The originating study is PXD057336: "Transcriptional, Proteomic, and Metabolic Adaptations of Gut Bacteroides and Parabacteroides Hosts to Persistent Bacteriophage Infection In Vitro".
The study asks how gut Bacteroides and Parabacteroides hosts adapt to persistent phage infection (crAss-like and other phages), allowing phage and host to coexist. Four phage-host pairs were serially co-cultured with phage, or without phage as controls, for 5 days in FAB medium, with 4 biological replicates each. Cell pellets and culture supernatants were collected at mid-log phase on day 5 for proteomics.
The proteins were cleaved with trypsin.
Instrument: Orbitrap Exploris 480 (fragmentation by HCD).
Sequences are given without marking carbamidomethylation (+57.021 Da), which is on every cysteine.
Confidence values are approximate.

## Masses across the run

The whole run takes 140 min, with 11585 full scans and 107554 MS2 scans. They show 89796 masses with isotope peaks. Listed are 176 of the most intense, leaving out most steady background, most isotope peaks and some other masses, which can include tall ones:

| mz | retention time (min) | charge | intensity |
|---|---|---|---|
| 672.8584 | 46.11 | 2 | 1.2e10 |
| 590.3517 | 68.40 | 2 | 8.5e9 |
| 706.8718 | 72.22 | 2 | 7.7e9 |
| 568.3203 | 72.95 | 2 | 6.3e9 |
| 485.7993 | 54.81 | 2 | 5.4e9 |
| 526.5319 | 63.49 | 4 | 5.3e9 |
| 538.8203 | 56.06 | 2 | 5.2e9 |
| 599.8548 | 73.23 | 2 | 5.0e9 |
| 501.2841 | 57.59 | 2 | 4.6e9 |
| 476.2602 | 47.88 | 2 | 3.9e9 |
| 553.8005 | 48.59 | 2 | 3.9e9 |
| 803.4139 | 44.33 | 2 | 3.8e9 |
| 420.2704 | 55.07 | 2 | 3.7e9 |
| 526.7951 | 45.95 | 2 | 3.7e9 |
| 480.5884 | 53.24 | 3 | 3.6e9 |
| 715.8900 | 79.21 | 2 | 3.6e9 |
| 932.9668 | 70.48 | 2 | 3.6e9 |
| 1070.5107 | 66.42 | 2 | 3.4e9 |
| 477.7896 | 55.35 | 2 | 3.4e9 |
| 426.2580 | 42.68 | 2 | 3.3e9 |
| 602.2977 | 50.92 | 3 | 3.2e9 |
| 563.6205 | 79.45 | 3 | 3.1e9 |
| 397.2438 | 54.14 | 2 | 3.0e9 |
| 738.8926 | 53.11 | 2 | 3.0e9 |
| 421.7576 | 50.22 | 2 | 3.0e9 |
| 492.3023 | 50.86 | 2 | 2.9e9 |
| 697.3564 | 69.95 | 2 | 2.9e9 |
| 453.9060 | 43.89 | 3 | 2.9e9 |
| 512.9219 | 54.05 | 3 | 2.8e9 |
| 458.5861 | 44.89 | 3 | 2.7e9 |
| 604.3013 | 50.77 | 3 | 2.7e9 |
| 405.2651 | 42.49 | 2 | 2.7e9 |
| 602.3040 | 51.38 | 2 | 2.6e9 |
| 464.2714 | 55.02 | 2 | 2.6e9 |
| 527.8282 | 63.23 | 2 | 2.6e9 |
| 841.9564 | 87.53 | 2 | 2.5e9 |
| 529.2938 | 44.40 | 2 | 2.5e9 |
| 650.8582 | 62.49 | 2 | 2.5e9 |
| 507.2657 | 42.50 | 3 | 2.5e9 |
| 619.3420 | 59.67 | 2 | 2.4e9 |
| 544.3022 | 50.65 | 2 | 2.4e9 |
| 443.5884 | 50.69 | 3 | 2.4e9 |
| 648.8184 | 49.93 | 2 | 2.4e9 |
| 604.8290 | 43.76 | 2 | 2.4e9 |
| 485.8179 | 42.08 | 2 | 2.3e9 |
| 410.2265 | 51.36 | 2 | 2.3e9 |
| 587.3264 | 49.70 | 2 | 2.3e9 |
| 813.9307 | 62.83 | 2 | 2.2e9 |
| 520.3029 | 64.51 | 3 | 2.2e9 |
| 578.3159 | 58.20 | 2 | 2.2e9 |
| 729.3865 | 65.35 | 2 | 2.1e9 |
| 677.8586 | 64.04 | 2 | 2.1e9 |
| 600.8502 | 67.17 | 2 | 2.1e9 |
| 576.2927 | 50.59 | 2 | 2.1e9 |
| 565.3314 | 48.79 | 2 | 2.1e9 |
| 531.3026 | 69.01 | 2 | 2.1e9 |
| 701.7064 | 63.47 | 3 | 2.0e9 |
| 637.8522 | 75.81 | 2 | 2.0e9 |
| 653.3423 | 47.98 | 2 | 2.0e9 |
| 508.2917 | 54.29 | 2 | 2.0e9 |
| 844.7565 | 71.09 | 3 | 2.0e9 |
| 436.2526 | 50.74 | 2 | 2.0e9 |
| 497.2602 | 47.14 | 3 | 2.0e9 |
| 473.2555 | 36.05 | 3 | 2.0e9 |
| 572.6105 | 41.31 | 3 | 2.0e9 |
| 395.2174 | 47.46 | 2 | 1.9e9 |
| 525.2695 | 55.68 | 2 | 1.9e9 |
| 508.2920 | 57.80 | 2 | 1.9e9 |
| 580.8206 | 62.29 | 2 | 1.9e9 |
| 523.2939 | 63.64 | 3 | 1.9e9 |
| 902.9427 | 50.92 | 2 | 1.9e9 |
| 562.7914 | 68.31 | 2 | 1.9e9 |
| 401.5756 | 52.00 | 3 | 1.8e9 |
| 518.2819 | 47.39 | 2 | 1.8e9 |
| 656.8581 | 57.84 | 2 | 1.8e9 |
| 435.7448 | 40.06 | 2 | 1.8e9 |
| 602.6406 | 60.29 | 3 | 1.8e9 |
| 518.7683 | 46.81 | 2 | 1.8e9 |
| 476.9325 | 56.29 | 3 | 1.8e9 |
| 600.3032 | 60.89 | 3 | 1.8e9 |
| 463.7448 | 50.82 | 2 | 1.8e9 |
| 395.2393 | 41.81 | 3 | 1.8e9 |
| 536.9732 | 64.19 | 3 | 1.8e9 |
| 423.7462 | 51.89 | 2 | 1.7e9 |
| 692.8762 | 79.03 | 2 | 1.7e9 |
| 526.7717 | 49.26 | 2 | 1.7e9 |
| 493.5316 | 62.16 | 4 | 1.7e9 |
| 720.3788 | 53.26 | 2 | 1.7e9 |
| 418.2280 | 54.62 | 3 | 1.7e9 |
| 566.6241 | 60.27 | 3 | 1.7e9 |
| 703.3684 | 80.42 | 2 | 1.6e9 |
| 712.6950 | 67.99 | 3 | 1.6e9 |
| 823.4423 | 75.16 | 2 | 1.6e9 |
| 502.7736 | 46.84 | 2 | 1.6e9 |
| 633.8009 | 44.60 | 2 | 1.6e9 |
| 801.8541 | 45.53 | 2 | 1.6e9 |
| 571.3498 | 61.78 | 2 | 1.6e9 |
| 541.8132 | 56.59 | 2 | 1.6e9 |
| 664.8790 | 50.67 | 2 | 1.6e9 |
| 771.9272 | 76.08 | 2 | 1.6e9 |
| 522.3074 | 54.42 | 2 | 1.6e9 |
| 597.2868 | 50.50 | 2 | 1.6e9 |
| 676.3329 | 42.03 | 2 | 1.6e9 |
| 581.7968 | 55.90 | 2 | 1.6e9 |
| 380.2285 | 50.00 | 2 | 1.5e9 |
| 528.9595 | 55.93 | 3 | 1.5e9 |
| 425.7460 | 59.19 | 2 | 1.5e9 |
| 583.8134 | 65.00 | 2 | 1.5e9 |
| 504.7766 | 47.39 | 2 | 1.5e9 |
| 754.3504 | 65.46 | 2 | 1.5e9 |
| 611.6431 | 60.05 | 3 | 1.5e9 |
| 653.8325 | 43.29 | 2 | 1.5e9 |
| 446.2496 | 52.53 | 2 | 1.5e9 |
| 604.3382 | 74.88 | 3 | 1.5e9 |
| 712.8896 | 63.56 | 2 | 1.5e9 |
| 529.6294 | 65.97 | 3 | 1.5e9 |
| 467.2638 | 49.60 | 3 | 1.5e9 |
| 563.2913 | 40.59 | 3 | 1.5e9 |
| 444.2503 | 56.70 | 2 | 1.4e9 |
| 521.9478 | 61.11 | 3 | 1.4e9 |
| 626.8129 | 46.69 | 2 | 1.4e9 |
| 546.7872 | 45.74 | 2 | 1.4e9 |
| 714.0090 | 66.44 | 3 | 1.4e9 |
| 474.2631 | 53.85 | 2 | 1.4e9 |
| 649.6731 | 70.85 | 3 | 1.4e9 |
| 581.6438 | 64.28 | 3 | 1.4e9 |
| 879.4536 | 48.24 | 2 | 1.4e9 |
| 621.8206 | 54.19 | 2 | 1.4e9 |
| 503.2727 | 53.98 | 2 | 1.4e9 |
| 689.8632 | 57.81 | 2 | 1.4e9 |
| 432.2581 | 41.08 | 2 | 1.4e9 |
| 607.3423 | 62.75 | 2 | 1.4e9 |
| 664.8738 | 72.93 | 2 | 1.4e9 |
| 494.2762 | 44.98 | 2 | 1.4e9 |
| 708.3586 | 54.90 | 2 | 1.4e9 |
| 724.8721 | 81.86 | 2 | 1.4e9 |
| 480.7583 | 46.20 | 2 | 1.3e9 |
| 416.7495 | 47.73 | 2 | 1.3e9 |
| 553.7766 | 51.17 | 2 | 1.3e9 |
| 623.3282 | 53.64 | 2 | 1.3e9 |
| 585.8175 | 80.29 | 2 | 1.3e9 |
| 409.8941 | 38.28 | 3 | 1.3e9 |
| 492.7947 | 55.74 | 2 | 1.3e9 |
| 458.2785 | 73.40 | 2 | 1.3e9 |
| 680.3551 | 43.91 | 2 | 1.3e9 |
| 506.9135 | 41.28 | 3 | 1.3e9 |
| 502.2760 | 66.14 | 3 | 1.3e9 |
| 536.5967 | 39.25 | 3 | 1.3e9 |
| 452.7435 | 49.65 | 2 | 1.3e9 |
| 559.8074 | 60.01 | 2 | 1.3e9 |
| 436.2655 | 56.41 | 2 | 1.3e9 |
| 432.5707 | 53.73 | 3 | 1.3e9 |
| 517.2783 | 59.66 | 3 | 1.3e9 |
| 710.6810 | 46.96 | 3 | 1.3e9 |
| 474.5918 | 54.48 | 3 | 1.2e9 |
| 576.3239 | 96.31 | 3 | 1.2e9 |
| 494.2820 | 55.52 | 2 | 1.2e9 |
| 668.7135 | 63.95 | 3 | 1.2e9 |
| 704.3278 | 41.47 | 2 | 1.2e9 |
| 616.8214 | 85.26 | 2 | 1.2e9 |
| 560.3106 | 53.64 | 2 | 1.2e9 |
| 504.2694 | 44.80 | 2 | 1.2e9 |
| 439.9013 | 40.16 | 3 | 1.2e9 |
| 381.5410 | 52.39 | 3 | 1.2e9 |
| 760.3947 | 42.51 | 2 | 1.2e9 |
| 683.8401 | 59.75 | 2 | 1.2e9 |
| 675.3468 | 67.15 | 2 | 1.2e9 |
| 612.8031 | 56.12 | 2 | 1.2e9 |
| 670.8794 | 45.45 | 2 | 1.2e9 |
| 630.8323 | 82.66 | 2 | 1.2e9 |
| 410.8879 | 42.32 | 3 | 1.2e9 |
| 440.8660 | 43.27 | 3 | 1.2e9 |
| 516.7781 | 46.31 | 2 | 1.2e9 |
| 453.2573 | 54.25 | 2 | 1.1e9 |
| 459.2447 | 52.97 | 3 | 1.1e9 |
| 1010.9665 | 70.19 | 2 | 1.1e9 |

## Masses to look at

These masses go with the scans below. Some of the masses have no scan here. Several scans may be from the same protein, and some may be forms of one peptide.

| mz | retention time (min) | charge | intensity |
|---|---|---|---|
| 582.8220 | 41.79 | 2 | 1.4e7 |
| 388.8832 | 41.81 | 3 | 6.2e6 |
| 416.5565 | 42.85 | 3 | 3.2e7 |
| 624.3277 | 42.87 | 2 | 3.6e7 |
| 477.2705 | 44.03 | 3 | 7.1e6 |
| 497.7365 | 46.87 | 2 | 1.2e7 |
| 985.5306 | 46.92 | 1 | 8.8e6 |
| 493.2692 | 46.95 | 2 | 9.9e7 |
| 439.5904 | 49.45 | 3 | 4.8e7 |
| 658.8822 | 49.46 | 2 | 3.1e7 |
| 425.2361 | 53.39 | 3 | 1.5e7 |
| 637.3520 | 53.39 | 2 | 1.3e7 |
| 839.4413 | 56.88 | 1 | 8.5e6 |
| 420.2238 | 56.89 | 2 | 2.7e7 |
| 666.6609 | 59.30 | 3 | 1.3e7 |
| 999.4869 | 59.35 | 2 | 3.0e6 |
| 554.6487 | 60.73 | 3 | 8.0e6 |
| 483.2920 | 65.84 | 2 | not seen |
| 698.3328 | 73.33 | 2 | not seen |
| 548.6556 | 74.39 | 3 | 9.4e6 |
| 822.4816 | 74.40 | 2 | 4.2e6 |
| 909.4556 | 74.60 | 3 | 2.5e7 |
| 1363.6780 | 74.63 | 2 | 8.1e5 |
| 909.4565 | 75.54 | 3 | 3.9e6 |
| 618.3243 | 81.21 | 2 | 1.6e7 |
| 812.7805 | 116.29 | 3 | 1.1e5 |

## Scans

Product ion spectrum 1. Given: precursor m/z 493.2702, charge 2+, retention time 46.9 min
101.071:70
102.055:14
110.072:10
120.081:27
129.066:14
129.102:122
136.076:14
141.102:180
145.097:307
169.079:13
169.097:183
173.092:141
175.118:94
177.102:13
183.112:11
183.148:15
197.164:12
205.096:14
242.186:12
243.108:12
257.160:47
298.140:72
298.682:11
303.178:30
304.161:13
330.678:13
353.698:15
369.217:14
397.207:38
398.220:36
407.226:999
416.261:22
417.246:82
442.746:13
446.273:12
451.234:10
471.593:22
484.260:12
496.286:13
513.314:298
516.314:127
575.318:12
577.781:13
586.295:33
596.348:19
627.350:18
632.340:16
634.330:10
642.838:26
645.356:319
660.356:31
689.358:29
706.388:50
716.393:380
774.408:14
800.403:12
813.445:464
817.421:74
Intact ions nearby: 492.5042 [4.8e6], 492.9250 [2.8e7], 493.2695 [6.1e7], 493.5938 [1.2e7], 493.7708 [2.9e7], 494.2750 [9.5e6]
Annotated peaks:
mz,ion
175.118,y1 +R
304.161,y2 +E
417.246,y3 +L
516.314,y4 +V
645.356,y5 +E
716.393,y6 +A
813.445,y7 +P
407.226,y7++
442.746,y8++ +A
173.092,b2 +TA
627.350,y5-H2O
398.220,y7-H2O++
145.097,a2
484.260,prec-H2O++
141.102,internal AP-CO
169.097,internal AP
298.140,internal PAE
397.207,internal PAEV
102.055,E immonium
Call: TAPAEVLER - firm, 99%
From: D-2-hydroxyacid dehydrogenase (DWX27_20920, A0AAQ0LL61, Bacteroides intestinalis)
Another precursor seems to contribute: KIGFEGGQM[Oxidation]PLQR (3+, m/z 492.92): b2 242.186, y2 303.178, y3 416.261, b4 446.273, y4 513.314, b5 575.318, b6 632.340, b7 689.358, b8 817.421

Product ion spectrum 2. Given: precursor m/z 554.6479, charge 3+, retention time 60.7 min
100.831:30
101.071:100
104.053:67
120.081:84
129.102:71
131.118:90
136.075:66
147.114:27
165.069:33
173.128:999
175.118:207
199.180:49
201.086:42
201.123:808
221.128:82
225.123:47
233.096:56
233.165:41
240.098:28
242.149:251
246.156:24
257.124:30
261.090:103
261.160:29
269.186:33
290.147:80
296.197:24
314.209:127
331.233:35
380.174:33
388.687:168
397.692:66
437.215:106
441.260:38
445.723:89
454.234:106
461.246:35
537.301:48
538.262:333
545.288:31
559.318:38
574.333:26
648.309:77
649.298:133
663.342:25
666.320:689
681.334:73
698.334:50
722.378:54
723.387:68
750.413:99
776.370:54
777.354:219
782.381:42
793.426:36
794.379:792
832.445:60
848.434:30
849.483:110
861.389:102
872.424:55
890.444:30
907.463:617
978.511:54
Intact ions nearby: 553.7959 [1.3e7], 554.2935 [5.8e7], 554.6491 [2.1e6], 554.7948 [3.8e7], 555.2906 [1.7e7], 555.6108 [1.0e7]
Annotated peaks:
mz,ion
175.118,y1 +R
246.156,y2 +A
461.246,y4 +NT
681.334,y6 +GY
782.381,y7 +T
101.071,Q immonium
136.075,Y immonium
Call: KIGIIGLGQTGYNTAR - good, 90%
From: D-2-hydroxyacid dehydrogenase (DWX27_20920, A0AAQ0LL61, Bacteroides intestinalis)
Another precursor seems to contribute: SLLQQTFDR (2+, m/z 554.29): b2 201.123, y2 290.147, b3 314.209, y3 437.215, y4 538.262, y5 666.320, y6 794.379, y7 907.463

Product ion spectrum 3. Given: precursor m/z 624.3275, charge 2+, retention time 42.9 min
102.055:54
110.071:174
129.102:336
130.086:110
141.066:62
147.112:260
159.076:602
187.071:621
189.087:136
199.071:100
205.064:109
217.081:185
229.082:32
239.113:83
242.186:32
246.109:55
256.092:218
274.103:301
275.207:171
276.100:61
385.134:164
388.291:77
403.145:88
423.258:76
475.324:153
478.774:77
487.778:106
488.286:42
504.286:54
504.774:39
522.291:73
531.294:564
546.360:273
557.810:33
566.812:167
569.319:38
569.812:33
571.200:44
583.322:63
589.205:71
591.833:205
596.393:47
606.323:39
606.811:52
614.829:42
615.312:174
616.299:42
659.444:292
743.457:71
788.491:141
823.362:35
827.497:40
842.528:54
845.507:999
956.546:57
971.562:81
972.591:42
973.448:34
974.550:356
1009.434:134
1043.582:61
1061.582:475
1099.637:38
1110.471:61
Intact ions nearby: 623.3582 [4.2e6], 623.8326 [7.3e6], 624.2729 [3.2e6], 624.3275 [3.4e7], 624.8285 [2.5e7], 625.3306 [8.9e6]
Annotated peaks:
mz,ion
147.112,y1 +K
275.207,y2 +K
388.291,y3 +L
475.324,y4 +S
546.360,y5 +A
659.444,y6 +I
788.491,y7 +E
845.507,y8 +G
423.258,y8++
974.550,y9 +E
487.778,y9++
1061.582,y10 +S
531.294,y10++
566.812,y11++ +A
187.071,b2 +DA
274.103,b3 +S
403.145,b4 +E
589.205,b6 +GE
973.448,b10
129.102,y1-H2O
130.086,y1-NH3
827.497,y8-H2O
956.546,y9-H2O
478.774,y9-H2O++
522.291,y10-H2O++
557.810,y11-H2O++
256.092,b3-H2O
385.134,b4-H2O
571.200,b6-H2O
159.076,a2
246.109,a3
189.087,internal SE-CO
199.071,internal SE-H2O
217.081,internal SE
242.186,internal LK
102.055,E immonium
Call: DASEGEIASLKK - firm, 99%
From: Putative AAA-ATPase (BILFYP9_04840, A0A6N2XGB0, Bacteroides intestinalis)
Another precursor seems to contribute: M[Oxidation]GAEVFHALKK (2+, m/z 623.83): b2 205.064, b3 276.100, y6 743.457, y7 842.528, y8 971.562

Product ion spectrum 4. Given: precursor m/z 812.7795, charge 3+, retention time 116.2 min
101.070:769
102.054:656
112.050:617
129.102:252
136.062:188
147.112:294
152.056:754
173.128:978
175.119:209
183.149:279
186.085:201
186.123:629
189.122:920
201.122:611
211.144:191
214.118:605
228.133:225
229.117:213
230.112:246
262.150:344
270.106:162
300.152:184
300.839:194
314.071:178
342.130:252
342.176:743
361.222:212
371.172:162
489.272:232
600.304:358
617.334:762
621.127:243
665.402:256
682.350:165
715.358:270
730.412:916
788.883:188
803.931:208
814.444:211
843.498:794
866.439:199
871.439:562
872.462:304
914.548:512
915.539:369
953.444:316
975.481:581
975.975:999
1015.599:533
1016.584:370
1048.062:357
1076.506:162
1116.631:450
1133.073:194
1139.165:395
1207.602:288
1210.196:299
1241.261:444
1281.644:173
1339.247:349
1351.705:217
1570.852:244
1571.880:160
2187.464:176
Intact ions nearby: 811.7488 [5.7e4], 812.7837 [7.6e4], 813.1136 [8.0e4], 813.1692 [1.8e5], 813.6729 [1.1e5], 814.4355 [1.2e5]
Annotated peaks:
mz,ion
175.119,y1 +R
262.150,y2 +S
361.222,y3 +V
489.272,y4 +Q
617.334,y5 +Q
730.412,y6 +L
843.498,y7 +I
914.548,y8 +A
1015.599,y9 +T
1116.631,y10 +T
1570.852,y14
1048.062,y19++
214.118,b2 +NV
342.176,b3 +Q
665.402,b6 +PIL
1207.602,b11
600.304,y5-NH3
186.123,a2
342.130,internal PDE
101.070,Q immonium
102.054,E immonium
Call: NVQPILSNPDELTTAILQQVSR - good, 90%
From: Uncharacterized protein (BILFYP9_03795, A0A6N2WU70, Bacteroides intestinalis)

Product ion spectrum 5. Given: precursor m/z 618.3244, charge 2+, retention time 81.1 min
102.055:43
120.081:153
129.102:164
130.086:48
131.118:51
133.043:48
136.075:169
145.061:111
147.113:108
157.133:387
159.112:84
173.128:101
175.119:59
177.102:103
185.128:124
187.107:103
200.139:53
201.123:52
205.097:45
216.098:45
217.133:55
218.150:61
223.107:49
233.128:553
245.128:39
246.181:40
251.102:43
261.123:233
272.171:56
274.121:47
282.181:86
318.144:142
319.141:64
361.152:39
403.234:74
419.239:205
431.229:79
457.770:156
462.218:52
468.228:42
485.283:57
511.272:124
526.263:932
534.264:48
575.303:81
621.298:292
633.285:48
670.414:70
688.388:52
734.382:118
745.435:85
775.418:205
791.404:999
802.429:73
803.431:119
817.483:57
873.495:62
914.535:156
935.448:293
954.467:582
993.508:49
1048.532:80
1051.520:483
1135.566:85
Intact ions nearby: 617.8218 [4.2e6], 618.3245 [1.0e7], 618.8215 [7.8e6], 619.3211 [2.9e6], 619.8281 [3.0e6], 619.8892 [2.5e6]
Annotated peaks:
mz,ion
175.119,y1 +R
272.171,y2 +P
419.239,y3 +F
534.264,y4 +D
621.298,y5 +S
734.382,y6 +I
791.404,y7 +G
954.467,y8 +Y
1051.520,y9 +P
526.263,y9++
185.128,b2 +AL
282.181,b3 +P
157.133,a2
173.128,internal IS-CO
201.123,internal IS
217.133,internal FP-CO
233.128,internal PY-CO
245.128,internal FP
261.123,internal PY
318.144,internal PYG
431.229,internal LPYG
633.285,internal PYGISD
120.081,F immonium
136.075,Y immonium
Call: ALPYGISDFPR - tentative, 50% or ALPYGLSDFPR - tentative, 50%
From: Putative AAA-ATPase (BILFYP9_04840, A0A6N2XGB0, Bacteroides intestinalis)
Another precursor seems to contribute: VSICSIIEDAK (2+, m/z 617.82): y1 147.113, b2 187.107, y2 218.150, y4 462.218, y5 575.303, y6 688.388, y7 775.418, y8 935.448, y9 1048.532, y10 1135.566

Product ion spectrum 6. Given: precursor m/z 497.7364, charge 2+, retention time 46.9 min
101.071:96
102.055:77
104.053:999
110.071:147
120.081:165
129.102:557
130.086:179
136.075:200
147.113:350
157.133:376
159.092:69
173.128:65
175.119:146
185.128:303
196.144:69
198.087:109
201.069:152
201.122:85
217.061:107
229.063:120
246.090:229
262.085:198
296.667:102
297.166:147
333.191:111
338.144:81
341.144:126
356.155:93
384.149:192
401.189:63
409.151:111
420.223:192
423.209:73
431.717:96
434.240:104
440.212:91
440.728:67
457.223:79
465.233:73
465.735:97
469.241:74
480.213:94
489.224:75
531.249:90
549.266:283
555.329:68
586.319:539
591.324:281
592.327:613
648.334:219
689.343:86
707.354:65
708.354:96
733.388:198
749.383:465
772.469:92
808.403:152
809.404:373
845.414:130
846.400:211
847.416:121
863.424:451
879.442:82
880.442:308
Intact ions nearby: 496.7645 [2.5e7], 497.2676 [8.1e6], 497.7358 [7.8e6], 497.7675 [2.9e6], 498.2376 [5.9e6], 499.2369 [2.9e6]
Annotated peaks:
mz,ion
147.113,y1 +K
333.191,y2 +W
420.223,y3 +S
549.266,y4 +E
648.334,y5 +V
749.383,y6 +T
863.424,y7 +N
246.090,b2 +MN
129.102,y1-H2O
130.086,y1-NH3
845.414,y7-H2O
846.400,y7-NH3
423.209,y7-H2O++
229.063,b2-NH3
489.224,prec-NH3++
102.055,E immonium
104.053,M immonium
159.092,W immonium
Call: MNTVESWK - firm, 99%
From: Glycosyl hydrolase family protein (DWX27_12380, A0A3E4IMG6, Bacteroides intestinalis)

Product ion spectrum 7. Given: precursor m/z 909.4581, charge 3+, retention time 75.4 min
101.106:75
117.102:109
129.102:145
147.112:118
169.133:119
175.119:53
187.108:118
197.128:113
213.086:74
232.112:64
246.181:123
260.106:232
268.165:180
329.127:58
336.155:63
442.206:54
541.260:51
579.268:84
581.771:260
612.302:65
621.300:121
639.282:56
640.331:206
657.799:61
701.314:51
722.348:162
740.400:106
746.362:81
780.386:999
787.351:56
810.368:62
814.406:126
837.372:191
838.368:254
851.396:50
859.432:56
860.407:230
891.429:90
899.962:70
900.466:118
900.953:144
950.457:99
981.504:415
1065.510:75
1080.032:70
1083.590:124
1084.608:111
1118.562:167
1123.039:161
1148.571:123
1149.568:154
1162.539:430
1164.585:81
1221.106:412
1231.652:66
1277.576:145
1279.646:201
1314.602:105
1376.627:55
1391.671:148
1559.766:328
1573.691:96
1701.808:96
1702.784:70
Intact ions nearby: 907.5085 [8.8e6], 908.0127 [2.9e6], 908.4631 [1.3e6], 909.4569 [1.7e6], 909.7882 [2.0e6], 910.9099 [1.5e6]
Annotated peaks:
mz,ion
175.119,y1 +R
621.300,y5
722.348,y6 +T
837.372,y7 +D
950.457,y8 +I
1162.539,y10 +PD
581.771,y10++
1277.576,y11 +D
639.282,y11++
1376.627,y12 +V
1701.808,y15 +PDI
851.396,y15++
1123.039,y20++
1221.106,y22++ +PV
187.108,b2 +VS
268.165,b3-H2O
541.260,internal PVSQE
612.302,internal PVSQEA
101.106,K immonium
Call: VSVPVSQEAKPDIVDPDIDTPEGYR - firm, 99%
From: Glycosyl hydrolase family protein (DWX27_12380, A0A3E4IMG6, Bacteroides intestinalis)

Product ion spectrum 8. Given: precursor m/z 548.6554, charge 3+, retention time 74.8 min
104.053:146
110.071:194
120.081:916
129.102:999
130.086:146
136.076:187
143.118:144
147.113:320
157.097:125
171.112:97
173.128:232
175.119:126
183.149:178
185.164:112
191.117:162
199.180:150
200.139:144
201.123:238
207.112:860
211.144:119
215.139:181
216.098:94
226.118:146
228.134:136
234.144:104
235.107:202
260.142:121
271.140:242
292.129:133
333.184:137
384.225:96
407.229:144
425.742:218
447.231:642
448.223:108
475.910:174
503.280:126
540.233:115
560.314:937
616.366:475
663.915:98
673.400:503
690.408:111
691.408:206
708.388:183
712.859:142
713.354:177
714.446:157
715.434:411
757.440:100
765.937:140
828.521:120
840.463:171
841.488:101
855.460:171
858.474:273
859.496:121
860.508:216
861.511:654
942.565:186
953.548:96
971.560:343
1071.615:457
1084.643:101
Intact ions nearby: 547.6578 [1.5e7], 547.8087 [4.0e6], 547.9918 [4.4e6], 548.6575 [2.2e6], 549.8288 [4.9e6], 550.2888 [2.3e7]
Annotated peaks:
mz,ion
175.119,y1 +R
447.231,y4 +NTG
560.314,y5 +I
673.400,y6 +I
1071.615,y10
765.937,y14++
201.123,b2 +LS
858.474,b8
971.560,b9 +I
1084.643,b10 +I
840.463,b8-H2O
953.548,b9-H2O
173.128,a2
104.053,M immonium
Call: LSLMKPTSIIINTGR - good, 90% or LSLMKPTSILINTGR - speculative, 10%
From: D-2-hydroxyacid dehydrogenase (DWX27_20920, A0AAQ0LL61, Bacteroides intestinalis)

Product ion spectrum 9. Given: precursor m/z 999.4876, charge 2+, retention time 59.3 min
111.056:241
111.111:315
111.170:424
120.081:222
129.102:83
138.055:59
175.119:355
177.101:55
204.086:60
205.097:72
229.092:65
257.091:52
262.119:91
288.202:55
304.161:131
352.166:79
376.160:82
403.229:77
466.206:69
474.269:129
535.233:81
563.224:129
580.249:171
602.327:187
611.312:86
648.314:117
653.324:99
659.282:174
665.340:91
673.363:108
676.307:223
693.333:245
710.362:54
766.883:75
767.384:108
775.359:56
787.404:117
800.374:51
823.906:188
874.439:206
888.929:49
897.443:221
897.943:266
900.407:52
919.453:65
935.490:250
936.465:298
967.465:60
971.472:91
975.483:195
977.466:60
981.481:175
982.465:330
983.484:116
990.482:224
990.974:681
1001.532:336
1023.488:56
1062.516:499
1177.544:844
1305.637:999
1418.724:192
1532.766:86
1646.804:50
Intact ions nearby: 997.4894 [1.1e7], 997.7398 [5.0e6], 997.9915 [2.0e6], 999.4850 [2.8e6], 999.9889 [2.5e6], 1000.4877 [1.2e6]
Annotated peaks:
mz,ion
175.119,y1 +R
304.161,y2 +E
403.229,y3 +V
474.269,y4 +A
602.327,y6 +GA
673.363,y7 +A
787.404,y8 +N
874.439,y9 +S
975.483,y10 +T
1062.516,y11 +S
1177.544,y12 +D
1305.637,y13 +K
653.324,y13++
1418.724,y14 +I
1532.766,y15 +N
766.883,y15++
1646.804,y16 +N
823.906,y16++
897.443,y17++ +F
205.097,b2 +GF
352.166,b3 +F
466.206,b4 +N
580.249,b5 +N
693.333,b6 +I
936.465,b8 +KD
1023.488,b9 +S
888.929,y17-NH3++
563.224,b5-NH3
676.307,b6-NH3
177.101,a2
665.340,a6
990.482,prec-H2O++
990.974,prec-NH3++
229.092,internal NN
262.119,internal FN
376.160,internal FNN
120.081,F immonium
767.384,y15++ iso1
897.943,y17++ iso1
Call: GFFNNIKDSTSNAGAAVER - firm, 99%
From: Putative AAA-ATPase (BILFYP9_04840, A0A6N2XGB0, Bacteroides intestinalis)

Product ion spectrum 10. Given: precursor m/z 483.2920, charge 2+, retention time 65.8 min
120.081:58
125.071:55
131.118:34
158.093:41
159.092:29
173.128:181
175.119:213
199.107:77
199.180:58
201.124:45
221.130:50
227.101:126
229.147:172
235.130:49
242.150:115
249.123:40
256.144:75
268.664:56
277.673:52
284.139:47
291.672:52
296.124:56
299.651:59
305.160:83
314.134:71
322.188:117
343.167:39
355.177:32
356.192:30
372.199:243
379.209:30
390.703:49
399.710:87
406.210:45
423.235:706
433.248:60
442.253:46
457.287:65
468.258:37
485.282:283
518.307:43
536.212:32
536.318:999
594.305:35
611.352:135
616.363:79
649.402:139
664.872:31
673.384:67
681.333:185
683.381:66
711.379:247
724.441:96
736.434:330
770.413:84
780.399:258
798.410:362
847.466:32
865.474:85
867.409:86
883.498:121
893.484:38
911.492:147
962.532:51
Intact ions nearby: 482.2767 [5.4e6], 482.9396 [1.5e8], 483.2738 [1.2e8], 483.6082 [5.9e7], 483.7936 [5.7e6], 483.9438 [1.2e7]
Annotated peaks:
mz,ion
175.119,y1 +R
611.352,y5
724.441,y6 +L
242.150,b2 +LQ
158.093,y1-NH3
Call: LQLPPEIR - good, 90%
From: D-2-hydroxyacid dehydrogenase (DWX27_20920, A0AAQ0LL61, Bacteroides intestinalis)
Another precursor seems to contribute: TNRIPESIITFR (3+, m/z 482.94): y2 322.188, b3 372.199, y3 423.235, b4 485.282, y4 536.318, y5 649.402, b6 711.379, y6 736.434, b7 798.410, y7 865.474, b8 911.492, y8 962.532

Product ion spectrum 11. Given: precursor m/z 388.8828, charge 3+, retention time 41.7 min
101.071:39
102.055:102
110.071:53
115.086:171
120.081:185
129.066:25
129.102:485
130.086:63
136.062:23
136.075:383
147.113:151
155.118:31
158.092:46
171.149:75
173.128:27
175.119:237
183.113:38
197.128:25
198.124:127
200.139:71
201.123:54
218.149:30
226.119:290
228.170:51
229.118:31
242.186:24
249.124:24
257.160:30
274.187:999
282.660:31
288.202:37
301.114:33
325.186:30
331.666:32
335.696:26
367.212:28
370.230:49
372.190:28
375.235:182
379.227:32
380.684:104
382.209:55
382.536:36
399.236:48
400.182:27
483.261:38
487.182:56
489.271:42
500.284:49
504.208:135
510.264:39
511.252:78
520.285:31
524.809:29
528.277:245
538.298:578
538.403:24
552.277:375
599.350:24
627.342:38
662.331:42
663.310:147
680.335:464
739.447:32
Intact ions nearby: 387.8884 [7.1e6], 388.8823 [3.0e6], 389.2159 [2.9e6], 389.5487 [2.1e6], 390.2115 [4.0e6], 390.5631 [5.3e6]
Annotated peaks:
mz,ion
175.119,y1 +R
288.202,y2 +I
375.235,y3 +S
538.298,y4 +Y
228.170,b2 +KV
399.236,b4 +GN
528.277,b5 +E
627.342,b6 +V
158.092,y1-NH3
520.285,y4-H2O
382.209,b4-NH3
510.264,b5-H2O
511.252,b5-NH3
500.284,a5
599.350,a6
301.114,internal GNE
400.182,internal VGNE
102.055,E immonium
136.075,Y immonium
Call: KVGNEVYSIR - firm, 99%
From: Glycosyl hydrolase family protein (DWX27_12380, A0A3E4IMG6, Bacteroides intestinalis)

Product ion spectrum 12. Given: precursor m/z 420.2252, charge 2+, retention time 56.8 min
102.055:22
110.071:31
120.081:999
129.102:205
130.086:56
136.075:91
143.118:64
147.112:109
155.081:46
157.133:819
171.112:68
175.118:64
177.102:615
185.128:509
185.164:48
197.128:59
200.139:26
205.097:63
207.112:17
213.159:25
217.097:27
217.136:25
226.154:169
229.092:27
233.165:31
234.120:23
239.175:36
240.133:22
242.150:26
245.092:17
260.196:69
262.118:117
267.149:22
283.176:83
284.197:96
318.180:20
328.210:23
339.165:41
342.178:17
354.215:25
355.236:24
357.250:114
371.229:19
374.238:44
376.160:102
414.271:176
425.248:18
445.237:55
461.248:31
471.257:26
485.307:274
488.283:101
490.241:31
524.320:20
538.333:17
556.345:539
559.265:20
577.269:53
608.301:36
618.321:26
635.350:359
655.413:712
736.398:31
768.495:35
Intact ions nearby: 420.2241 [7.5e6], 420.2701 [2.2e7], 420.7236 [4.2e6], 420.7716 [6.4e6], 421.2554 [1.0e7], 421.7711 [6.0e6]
Against scan 9, the neutral mass is about 1158.52 Da lighter. Shared peaks include that scan's b2. Moved by the same mass, divided by the ion's charge: that scan's y13 to 147.112 (y1 here), y14 to 260.196 (y2 here), y15 to 374.238 (y3 here), y16 to 488.283 (y4 here), y17++ to 318.180 (y5++ here).
Annotated peaks:
mz,ion
147.112,y1 +K
260.196,y2 +I
374.238,y3 +N
488.283,y4 +N
635.350,y5 +F
318.180,y5++
205.097,b2 +GF
129.102,y1-H2O
130.086,y1-NH3
471.257,y4-NH3
618.321,y5-NH3
177.102,a2
342.178,internal NNI
376.160,internal FNN
120.081,F immonium
Call: GFFNNIK - good, 90%
From: Putative AAA-ATPase (BILFYP9_04840, A0A6N2XGB0, Bacteroides intestinalis)
Another precursor seems to contribute: ALVAAGPKL (2+, m/z 420.27): b2 185.128, b3 284.197, b4 355.236, y3 357.250, y4 414.271, y5 485.307, y6 556.345, y7 655.413, y8 768.495

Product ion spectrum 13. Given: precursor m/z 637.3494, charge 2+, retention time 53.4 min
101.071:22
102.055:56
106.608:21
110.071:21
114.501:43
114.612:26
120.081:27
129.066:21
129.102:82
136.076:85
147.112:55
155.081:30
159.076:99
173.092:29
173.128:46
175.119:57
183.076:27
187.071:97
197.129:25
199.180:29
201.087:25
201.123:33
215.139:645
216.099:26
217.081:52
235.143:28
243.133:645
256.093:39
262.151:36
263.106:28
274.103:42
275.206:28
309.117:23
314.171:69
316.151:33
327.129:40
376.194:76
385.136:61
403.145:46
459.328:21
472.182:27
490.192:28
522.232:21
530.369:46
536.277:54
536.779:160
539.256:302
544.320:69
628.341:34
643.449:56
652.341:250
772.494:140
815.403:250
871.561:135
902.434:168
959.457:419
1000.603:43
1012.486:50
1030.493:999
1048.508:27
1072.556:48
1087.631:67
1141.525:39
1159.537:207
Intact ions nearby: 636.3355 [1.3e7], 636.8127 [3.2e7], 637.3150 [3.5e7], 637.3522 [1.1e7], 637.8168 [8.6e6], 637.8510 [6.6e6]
Annotated peaks:
mz,ion
147.112,y1 +K
275.206,y2 +K
459.328,y4 +AL
530.369,y5 +A
643.449,y6 +I
772.494,y7 +E
871.561,y8 +V
1000.603,y9 +E
1087.631,y10 +S
544.320,y10++
187.071,b2 +DA
274.103,b3 +S
403.145,b4 +E
129.102,y1-H2O
256.093,b3-H2O
385.136,b4-H2O
159.076,a2
628.341,prec-H2O++
102.055,E immonium
Call: DASEVEIAALKK - good, 90%
From: a variant or close relative of Putative AAA-ATPase (BILFYP9_04840, A0A6N2XGB0, Bacteroides intestinalis)
Another precursor seems to contribute: IEAGSYIYNSR (2+, m/z 636.81): y1 175.119, b2 243.133, y2 262.151, b3 314.171, y3 376.194, y4 539.256, y5 652.341, y6 815.403, y7 902.434, y8 959.457, y9 1030.493, y10 1159.537

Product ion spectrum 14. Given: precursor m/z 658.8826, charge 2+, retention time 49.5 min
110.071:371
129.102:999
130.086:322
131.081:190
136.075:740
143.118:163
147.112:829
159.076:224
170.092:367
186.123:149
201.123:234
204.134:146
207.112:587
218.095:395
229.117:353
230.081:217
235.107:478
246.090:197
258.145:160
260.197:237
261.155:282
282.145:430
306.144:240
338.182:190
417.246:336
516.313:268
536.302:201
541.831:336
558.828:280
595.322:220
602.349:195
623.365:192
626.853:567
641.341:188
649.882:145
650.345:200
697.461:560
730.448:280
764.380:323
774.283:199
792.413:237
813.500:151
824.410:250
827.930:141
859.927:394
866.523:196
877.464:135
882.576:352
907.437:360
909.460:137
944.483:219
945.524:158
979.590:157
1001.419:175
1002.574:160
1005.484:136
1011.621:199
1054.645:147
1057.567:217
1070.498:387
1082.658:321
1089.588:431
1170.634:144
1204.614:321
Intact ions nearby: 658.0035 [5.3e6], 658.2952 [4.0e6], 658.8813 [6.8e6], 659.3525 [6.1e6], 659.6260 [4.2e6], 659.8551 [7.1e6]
Annotated peaks:
mz,ion
147.112,y1 +K
260.197,y2 +I
697.461,y6
882.576,y8 +GK
1011.621,y9 +E
1082.658,y10 +A
541.831,y10++
623.365,y11++ +Y
235.107,b2 +AY
306.144,b3 +A
944.483,b9
1057.567,b10 +I
129.102,y1-H2O
130.086,y1-NH3
207.112,a2
649.882,prec-H2O++
136.075,Y immonium
Call: AYAEGKPINIIK - firm, 99%
From: D-2-hydroxyacid dehydrogenase (DWX27_20920, A0AAQ0LL61, Bacteroides intestinalis)
Another precursor seems to contribute: IDSGSQTIVGVNK (2+, m/z 659.35): b2 229.117, y2 261.155, y4 417.246, y5 516.313, y7 730.448, y11 1089.588, y12 1204.614

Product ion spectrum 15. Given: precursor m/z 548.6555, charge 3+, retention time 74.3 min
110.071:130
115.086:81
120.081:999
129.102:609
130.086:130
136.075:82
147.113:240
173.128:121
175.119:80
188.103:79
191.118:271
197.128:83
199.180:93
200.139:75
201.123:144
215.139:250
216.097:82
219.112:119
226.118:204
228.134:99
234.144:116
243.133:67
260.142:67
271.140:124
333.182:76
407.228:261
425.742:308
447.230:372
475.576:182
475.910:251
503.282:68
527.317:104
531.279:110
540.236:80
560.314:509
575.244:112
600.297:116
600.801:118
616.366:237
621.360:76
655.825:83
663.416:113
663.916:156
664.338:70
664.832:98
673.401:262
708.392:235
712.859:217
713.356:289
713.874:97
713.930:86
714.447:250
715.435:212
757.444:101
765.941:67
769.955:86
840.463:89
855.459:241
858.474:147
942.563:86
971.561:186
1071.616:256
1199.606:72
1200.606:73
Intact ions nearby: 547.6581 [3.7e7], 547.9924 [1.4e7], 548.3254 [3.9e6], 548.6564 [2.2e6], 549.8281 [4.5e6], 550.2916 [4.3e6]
The same precursor as scan 8 and at about the same time. Recurring here: scan 8's b8, b9, y1, y4, y5, y6, y10 and y14++.
Annotated peaks:
mz,ion
175.119,y1 +R
447.230,y4 +NTG
560.314,y5 +I
673.401,y6 +I
1071.616,y10
765.941,y14++
201.123,b2 +LS
858.474,b8
971.561,b9 +I
840.463,b8-H2O
173.128,a2
Call: LSLMKPTSIIINTGR - good, 90% or LSLMKPTSILINTGR - speculative, 10%
From: D-2-hydroxyacid dehydrogenase (DWX27_20920, A0AAQ0LL61, Bacteroides intestinalis)
Another precursor seems to contribute: ELFSTLPYK (2+, m/z 549.30): y1 147.113, b2 243.133, y3 407.228, y5 621.360, y6 708.392, y7 855.459

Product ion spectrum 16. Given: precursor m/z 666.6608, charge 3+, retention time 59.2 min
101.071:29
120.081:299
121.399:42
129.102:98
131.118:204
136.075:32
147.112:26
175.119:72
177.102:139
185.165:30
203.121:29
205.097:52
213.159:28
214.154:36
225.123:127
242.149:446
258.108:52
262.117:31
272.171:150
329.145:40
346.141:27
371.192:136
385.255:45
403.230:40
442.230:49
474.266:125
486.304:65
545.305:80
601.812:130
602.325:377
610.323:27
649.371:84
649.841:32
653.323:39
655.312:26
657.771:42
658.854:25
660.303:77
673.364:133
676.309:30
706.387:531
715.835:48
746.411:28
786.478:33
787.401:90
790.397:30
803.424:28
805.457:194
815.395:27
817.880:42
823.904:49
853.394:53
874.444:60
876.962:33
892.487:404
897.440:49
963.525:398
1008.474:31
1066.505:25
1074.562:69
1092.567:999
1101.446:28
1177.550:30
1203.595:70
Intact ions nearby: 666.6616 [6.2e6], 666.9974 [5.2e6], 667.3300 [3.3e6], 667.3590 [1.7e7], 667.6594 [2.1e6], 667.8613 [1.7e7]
Same neutral mass as scan 9, in a different charge state and at about the same time. Recurring here: that scan's y6, y7, y8, y9, y12, y13++, y16++ and y17++.
Annotated peaks:
mz,ion
175.119,y1 +R
403.230,y3 +VE
474.266,y4 +A
545.305,y5 +A
602.325,y6 +G
673.364,y7 +A
787.401,y8 +N
874.444,y9 +S
1177.550,y12 +DST
653.323,y13++ +K
823.904,y16++ +NNI
897.440,y17++ +F
205.097,b2 +GF
815.395,y16-NH3++
676.309,b6-NH3
803.424,b7-H2O
177.102,a2
120.081,F immonium
Call: GFFNNIKDSTSNAGAAVER - firm, 99%
From: Putative AAA-ATPase (BILFYP9_04840, A0A6N2XGB0, Bacteroides intestinalis)
Another precursor seems to contribute: LQEASVGYTIPR (2+, m/z 667.36): b2 242.149, y2 272.171, b3 371.192, y3 385.255, b4 442.230, y4 486.304, y6 706.387, y7 805.457, y8 892.487, y9 963.525, y10 1092.567

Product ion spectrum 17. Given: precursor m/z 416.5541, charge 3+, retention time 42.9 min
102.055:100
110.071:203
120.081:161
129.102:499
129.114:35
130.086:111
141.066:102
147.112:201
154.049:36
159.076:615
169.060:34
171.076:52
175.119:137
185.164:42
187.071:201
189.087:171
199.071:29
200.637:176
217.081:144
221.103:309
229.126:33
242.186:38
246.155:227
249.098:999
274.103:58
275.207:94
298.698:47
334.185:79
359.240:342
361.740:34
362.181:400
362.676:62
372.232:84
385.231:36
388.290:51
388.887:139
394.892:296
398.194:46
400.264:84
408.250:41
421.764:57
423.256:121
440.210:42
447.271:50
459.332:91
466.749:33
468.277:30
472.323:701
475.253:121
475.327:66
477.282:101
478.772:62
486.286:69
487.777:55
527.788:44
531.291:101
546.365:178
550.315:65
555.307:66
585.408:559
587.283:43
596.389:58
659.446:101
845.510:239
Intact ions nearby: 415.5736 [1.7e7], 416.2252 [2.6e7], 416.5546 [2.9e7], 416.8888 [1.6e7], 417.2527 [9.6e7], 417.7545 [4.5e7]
Same neutral mass as scan 3, at another charge and at about the same time. The peaks in common include that scan's y3, y4, y5, y6, y8, y8++, y9++ and y10++.
Annotated peaks:
mz,ion
147.112,y1 +K
275.207,y2 +K
388.290,y3 +L
475.327,y4 +S
546.365,y5 +A
659.446,y6 +I
845.510,y8 +GE
423.256,y8++
487.777,y9++ +E
531.291,y10++ +S
187.071,b2 +DA
274.103,b3 +S
129.102,y1-H2O
130.086,y1-NH3
478.772,y9-H2O++
169.060,b2-H2O
159.076,a2
102.055,E immonium
Call: DASEGEIASLKK - firm, 99%
From: Putative AAA-ATPase (BILFYP9_04840, A0A6N2XGB0, Bacteroides intestinalis)

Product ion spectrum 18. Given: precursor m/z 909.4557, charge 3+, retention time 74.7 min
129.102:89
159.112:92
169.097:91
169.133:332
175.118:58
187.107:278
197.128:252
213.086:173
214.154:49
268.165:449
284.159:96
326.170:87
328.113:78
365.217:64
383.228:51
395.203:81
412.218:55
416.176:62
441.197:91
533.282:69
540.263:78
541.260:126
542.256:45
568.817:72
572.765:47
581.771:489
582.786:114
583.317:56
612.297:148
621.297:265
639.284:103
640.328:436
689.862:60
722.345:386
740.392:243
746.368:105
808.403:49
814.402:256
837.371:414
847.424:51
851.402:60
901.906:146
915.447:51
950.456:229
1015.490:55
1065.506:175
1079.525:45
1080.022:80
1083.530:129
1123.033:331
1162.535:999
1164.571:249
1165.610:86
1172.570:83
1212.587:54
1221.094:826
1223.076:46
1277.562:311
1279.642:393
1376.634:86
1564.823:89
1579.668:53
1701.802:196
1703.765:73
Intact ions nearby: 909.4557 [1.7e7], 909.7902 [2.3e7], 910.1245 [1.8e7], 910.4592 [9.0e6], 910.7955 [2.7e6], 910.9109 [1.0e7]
The same precursor as scan 7. The peaks in common include that scan's y10++, y11, y11++, y12, y15, y15++, y20++ and y22++.
Annotated peaks:
mz,ion
175.118,y1 +R
395.203,y3 +GY
621.297,y5 +PE
722.345,y6 +T
837.371,y7 +D
950.456,y8 +I
1162.535,y10 +PD
581.771,y10++
1277.562,y11 +D
639.284,y11++
1376.634,y12 +V
1701.802,y15 +PDI
851.402,y15++
915.447,y16++ +K
1015.490,y18++ +EA
1079.525,y19++ +Q
1123.033,y20++ +S
1172.570,y21++ +V
1221.094,y22++ +P
814.402,y22+++
847.424,y23+++ +V
187.107,b2 +VS
383.228,b4 +VP
1564.823,b15
572.765,y10-H2O++
1212.587,y22-NH3++
169.097,b2-H2O
268.165,b3-H2O
365.217,b4-H2O
159.112,a2
169.133,internal VP-CO
197.128,internal VP
213.086,internal PD
284.159,internal SVP
326.170,internal PDI
328.113,internal DPD
412.218,internal PVSQ
416.176,internal SQEA
441.197,internal DPDI
540.263,internal PDIVD
541.260,internal PVSQE
612.297,internal PVSQEA
1080.022,y19++ iso1
Call: VSVPVSQEAKPDIVDPDIDTPEGYR - firm, 99%
From: Glycosyl hydrolase family protein (DWX27_12380, A0A3E4IMG6, Bacteroides intestinalis)

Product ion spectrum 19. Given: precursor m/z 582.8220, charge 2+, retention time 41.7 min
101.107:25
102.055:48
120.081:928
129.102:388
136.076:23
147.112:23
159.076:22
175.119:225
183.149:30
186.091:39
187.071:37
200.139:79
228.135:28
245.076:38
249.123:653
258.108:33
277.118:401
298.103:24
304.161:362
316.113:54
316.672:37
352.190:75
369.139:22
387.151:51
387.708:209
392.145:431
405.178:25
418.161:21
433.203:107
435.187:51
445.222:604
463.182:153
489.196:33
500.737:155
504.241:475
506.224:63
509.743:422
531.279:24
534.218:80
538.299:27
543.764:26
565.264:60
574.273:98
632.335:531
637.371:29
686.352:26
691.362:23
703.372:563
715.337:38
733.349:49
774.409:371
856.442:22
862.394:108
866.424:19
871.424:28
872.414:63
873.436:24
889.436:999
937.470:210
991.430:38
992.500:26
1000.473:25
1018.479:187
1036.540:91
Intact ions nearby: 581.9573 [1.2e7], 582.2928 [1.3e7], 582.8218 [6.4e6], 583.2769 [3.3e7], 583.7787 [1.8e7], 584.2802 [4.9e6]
Annotated peaks:
mz,ion
175.119,y1 +R
538.299,y4 +YSI
637.371,y5 +V
937.470,y8 +GNE
1036.540,y9 +V
101.107,a1
102.055,E immonium
136.076,Y immonium
Call: KVGNEVYSIR - good, 90%
From: Glycosyl hydrolase family protein (DWX27_12380, A0A3E4IMG6, Bacteroides intestinalis)

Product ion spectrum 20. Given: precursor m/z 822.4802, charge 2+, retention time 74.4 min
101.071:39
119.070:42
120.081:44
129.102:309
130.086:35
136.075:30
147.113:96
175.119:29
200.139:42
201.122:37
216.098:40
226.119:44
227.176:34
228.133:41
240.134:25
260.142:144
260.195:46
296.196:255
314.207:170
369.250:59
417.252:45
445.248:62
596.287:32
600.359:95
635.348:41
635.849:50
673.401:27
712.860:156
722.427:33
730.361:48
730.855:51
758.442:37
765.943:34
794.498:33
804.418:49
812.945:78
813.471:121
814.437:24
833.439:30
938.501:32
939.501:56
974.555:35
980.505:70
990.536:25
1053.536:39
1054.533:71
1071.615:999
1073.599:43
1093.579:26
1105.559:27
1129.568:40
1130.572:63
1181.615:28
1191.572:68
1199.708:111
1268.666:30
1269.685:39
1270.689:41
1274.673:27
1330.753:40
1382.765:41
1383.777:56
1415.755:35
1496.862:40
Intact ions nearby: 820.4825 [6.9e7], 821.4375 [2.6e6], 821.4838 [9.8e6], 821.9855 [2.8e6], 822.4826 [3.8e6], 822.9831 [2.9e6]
Same neutral mass as scan 15, at another charge and at about the same time. The peaks in common include that scan's b2, y1, y6, y10 and y14++.
Annotated peaks:
mz,ion
175.119,y1 +R
673.401,y6
974.555,y9 +TSI
1071.615,y10 +P
1199.708,y11 +K
600.359,y11++
1330.753,y12 +M
722.427,y13++ +L
765.943,y14++ +S
201.122,b2 +LS
314.207,b3 +L
445.248,b4 +M
296.196,b3-H2O
417.252,a4
813.471,prec-H2O++
200.139,internal IN-CO
216.098,internal NT
227.176,internal II
228.133,internal IN
260.142,internal MK
Call: LSLMKPTSIIINTGR - good, 90% or LSLMKPTSILINTGR - speculative, 10%
From: D-2-hydroxyacid dehydrogenase (DWX27_20920, A0AAQ0LL61, Bacteroides intestinalis)

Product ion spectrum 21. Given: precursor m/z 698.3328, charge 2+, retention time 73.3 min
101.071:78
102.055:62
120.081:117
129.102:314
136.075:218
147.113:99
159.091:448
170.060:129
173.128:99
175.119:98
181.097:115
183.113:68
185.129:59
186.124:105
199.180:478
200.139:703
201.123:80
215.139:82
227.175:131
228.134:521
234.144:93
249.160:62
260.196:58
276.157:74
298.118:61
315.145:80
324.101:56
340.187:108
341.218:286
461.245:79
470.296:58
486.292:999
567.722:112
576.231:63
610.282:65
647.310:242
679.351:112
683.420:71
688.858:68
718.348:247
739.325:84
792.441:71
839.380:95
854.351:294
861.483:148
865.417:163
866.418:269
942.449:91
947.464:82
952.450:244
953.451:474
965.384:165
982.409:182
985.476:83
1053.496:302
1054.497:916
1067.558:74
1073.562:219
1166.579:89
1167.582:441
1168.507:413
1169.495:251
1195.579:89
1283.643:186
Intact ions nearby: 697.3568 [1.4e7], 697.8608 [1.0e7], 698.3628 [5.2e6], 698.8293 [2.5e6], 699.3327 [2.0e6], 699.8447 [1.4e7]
Annotated peaks:
mz,ion
147.113,y1 +K
234.144,y2 +S
610.282,y5 +FND
739.325,y6 +E
854.351,y7 +D
982.409,y8 +Q
227.175,b2 +LI
129.102,y1-H2O
965.384,y8-NH3
576.231,y9-NH3++
199.180,a2
101.071,Q immonium
102.055,E immonium
120.081,F immonium
159.091,W immonium
Call: LIWQDEFNDSK selected as M+1 - firm, 98%
From: Glycosyl hydrolase family protein (DWX27_12380, A0A3E4IMG6, Bacteroides intestinalis)

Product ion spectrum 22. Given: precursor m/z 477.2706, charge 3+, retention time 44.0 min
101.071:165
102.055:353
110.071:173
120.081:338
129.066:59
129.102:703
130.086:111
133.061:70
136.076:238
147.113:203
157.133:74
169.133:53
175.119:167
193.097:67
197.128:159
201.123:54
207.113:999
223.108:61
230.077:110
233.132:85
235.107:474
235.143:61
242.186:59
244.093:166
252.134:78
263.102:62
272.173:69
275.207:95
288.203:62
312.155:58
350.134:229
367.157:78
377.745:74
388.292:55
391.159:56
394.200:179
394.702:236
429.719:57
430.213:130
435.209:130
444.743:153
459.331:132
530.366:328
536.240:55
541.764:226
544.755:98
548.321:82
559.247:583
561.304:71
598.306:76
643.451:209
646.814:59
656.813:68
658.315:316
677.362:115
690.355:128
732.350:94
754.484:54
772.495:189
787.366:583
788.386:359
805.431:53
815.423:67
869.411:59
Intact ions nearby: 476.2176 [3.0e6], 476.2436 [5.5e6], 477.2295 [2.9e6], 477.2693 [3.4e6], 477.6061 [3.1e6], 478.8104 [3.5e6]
Against scan 13, this peptide measures about 156.11 Da heavier. The peaks in common include that scan's y1, y2, y4, y5, y6 and y7. Shifted by that mass: scan 13's b4 to 559.247 (b5 here).
Annotated peaks:
mz,ion
147.113,y1 +K
275.207,y2 +K
388.292,y3 +L
459.331,y4 +A
530.366,y5 +A
643.451,y6 +I
772.495,y7 +E
559.247,b5
658.315,b6 +V
787.366,b7 +E
129.102,y1-H2O
130.086,y1-NH3
754.484,y7-H2O
377.745,y7-H2O++
102.055,E immonium
Call: RDASEVEIAALKK - firm, 99%
From: a variant or close relative of Putative AAA-ATPase (BILFYP9_04840, A0A6N2XGB0, Bacteroides intestinalis)

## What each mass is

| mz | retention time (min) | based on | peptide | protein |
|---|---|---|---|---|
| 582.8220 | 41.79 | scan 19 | KVGNEVYSIR | Glycosyl hydrolase family protein (A0A3E4IMG6) |
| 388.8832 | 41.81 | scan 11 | KVGNEVYSIR | Glycosyl hydrolase family protein (A0A3E4IMG6) |
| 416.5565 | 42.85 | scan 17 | DASEGEIASLKK | Putative AAA-ATPase (A0A6N2XGB0) |
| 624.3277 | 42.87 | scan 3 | DASEGEIASLKK | Putative AAA-ATPase (A0A6N2XGB0) |
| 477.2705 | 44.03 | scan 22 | RDASEVEIAALKK | a variant or close relative of Putative AAA-ATPase (A0A6N2XGB0) |
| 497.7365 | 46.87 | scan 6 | MNTVESWK | Glycosyl hydrolase family protein (A0A3E4IMG6) |
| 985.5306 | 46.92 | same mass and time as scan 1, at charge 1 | TAPAEVLER | D-2-hydroxyacid dehydrogenase (A0AAQ0LL61) |
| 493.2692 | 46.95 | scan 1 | TAPAEVLER | D-2-hydroxyacid dehydrogenase (A0AAQ0LL61) |
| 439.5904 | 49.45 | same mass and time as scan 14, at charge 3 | AYAEGKPINIIK | D-2-hydroxyacid dehydrogenase (A0AAQ0LL61) |
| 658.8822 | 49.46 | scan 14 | AYAEGKPINIIK | D-2-hydroxyacid dehydrogenase (A0AAQ0LL61) |
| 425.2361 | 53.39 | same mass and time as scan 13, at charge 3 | DASEVEIAALKK | a variant or close relative of Putative AAA-ATPase (A0A6N2XGB0) |
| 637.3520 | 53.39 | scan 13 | DASEVEIAALKK | a variant or close relative of Putative AAA-ATPase (A0A6N2XGB0) |
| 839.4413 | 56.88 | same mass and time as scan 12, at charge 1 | GFFNNIK | Putative AAA-ATPase (A0A6N2XGB0) |
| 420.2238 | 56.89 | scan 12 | GFFNNIK | Putative AAA-ATPase (A0A6N2XGB0) |
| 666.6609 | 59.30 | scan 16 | GFFNNIKDSTSNAGAAVER | Putative AAA-ATPase (A0A6N2XGB0) |
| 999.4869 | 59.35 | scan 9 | GFFNNIKDSTSNAGAAVER | Putative AAA-ATPase (A0A6N2XGB0) |
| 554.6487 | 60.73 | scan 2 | KIGIIGLGQTGYNTAR | D-2-hydroxyacid dehydrogenase (A0AAQ0LL61) |
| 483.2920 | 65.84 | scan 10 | LQLPPEIR | D-2-hydroxyacid dehydrogenase (A0AAQ0LL61) |
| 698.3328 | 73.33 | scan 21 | LIWQDEFNDSK selected as M+1 | Glycosyl hydrolase family protein (A0A3E4IMG6) |
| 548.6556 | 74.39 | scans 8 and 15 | LSLMKPTSIIINTGR | D-2-hydroxyacid dehydrogenase (A0AAQ0LL61) |
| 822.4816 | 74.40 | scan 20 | LSLMKPTSIIINTGR | D-2-hydroxyacid dehydrogenase (A0AAQ0LL61) |
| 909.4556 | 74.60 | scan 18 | VSVPVSQEAKPDIVDPDIDTPEGYR | Glycosyl hydrolase family protein (A0A3E4IMG6) |
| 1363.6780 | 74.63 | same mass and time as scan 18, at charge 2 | VSVPVSQEAKPDIVDPDIDTPEGYR | Glycosyl hydrolase family protein (A0A3E4IMG6) |
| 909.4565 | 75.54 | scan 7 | VSVPVSQEAKPDIVDPDIDTPEGYR | Glycosyl hydrolase family protein (A0A3E4IMG6) |
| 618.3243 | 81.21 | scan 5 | ALPYGISDFPR (I or L uncertain) | Putative AAA-ATPase (A0A6N2XGB0) |
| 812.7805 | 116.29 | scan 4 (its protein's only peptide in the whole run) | NVQPILSNPDELTTAILQQVSR | Uncharacterized protein (A0A6N2WU70) (rests on one peptide) |

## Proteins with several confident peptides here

- Scans 1, 2, 8, 10, 14, 15 and 20: 5 peptides of D-2-hydroxyacid dehydrogenase (DWX27_20920, A0AAQ0LL61, Bacteroides intestinalis). These scans cover residues 33-41, 149-164, 182-189, 222-236 and 306-317 of its 317 residues.
- Scans 3, 5, 9, 12, 13, 16, 17 and 22: 6 peptides of Putative AAA-ATPase (BILFYP9_04840, A0A6N2XGB0, Bacteroides intestinalis) or of its close relatives.
- Scans 6, 7, 11, 18, 19 and 21: 4 peptides of Glycosyl hydrolase family protein (DWX27_12380, A0A3E4IMG6, Bacteroides intestinalis). These scans cover residues 111-146 and 196-213 of its 374 residues.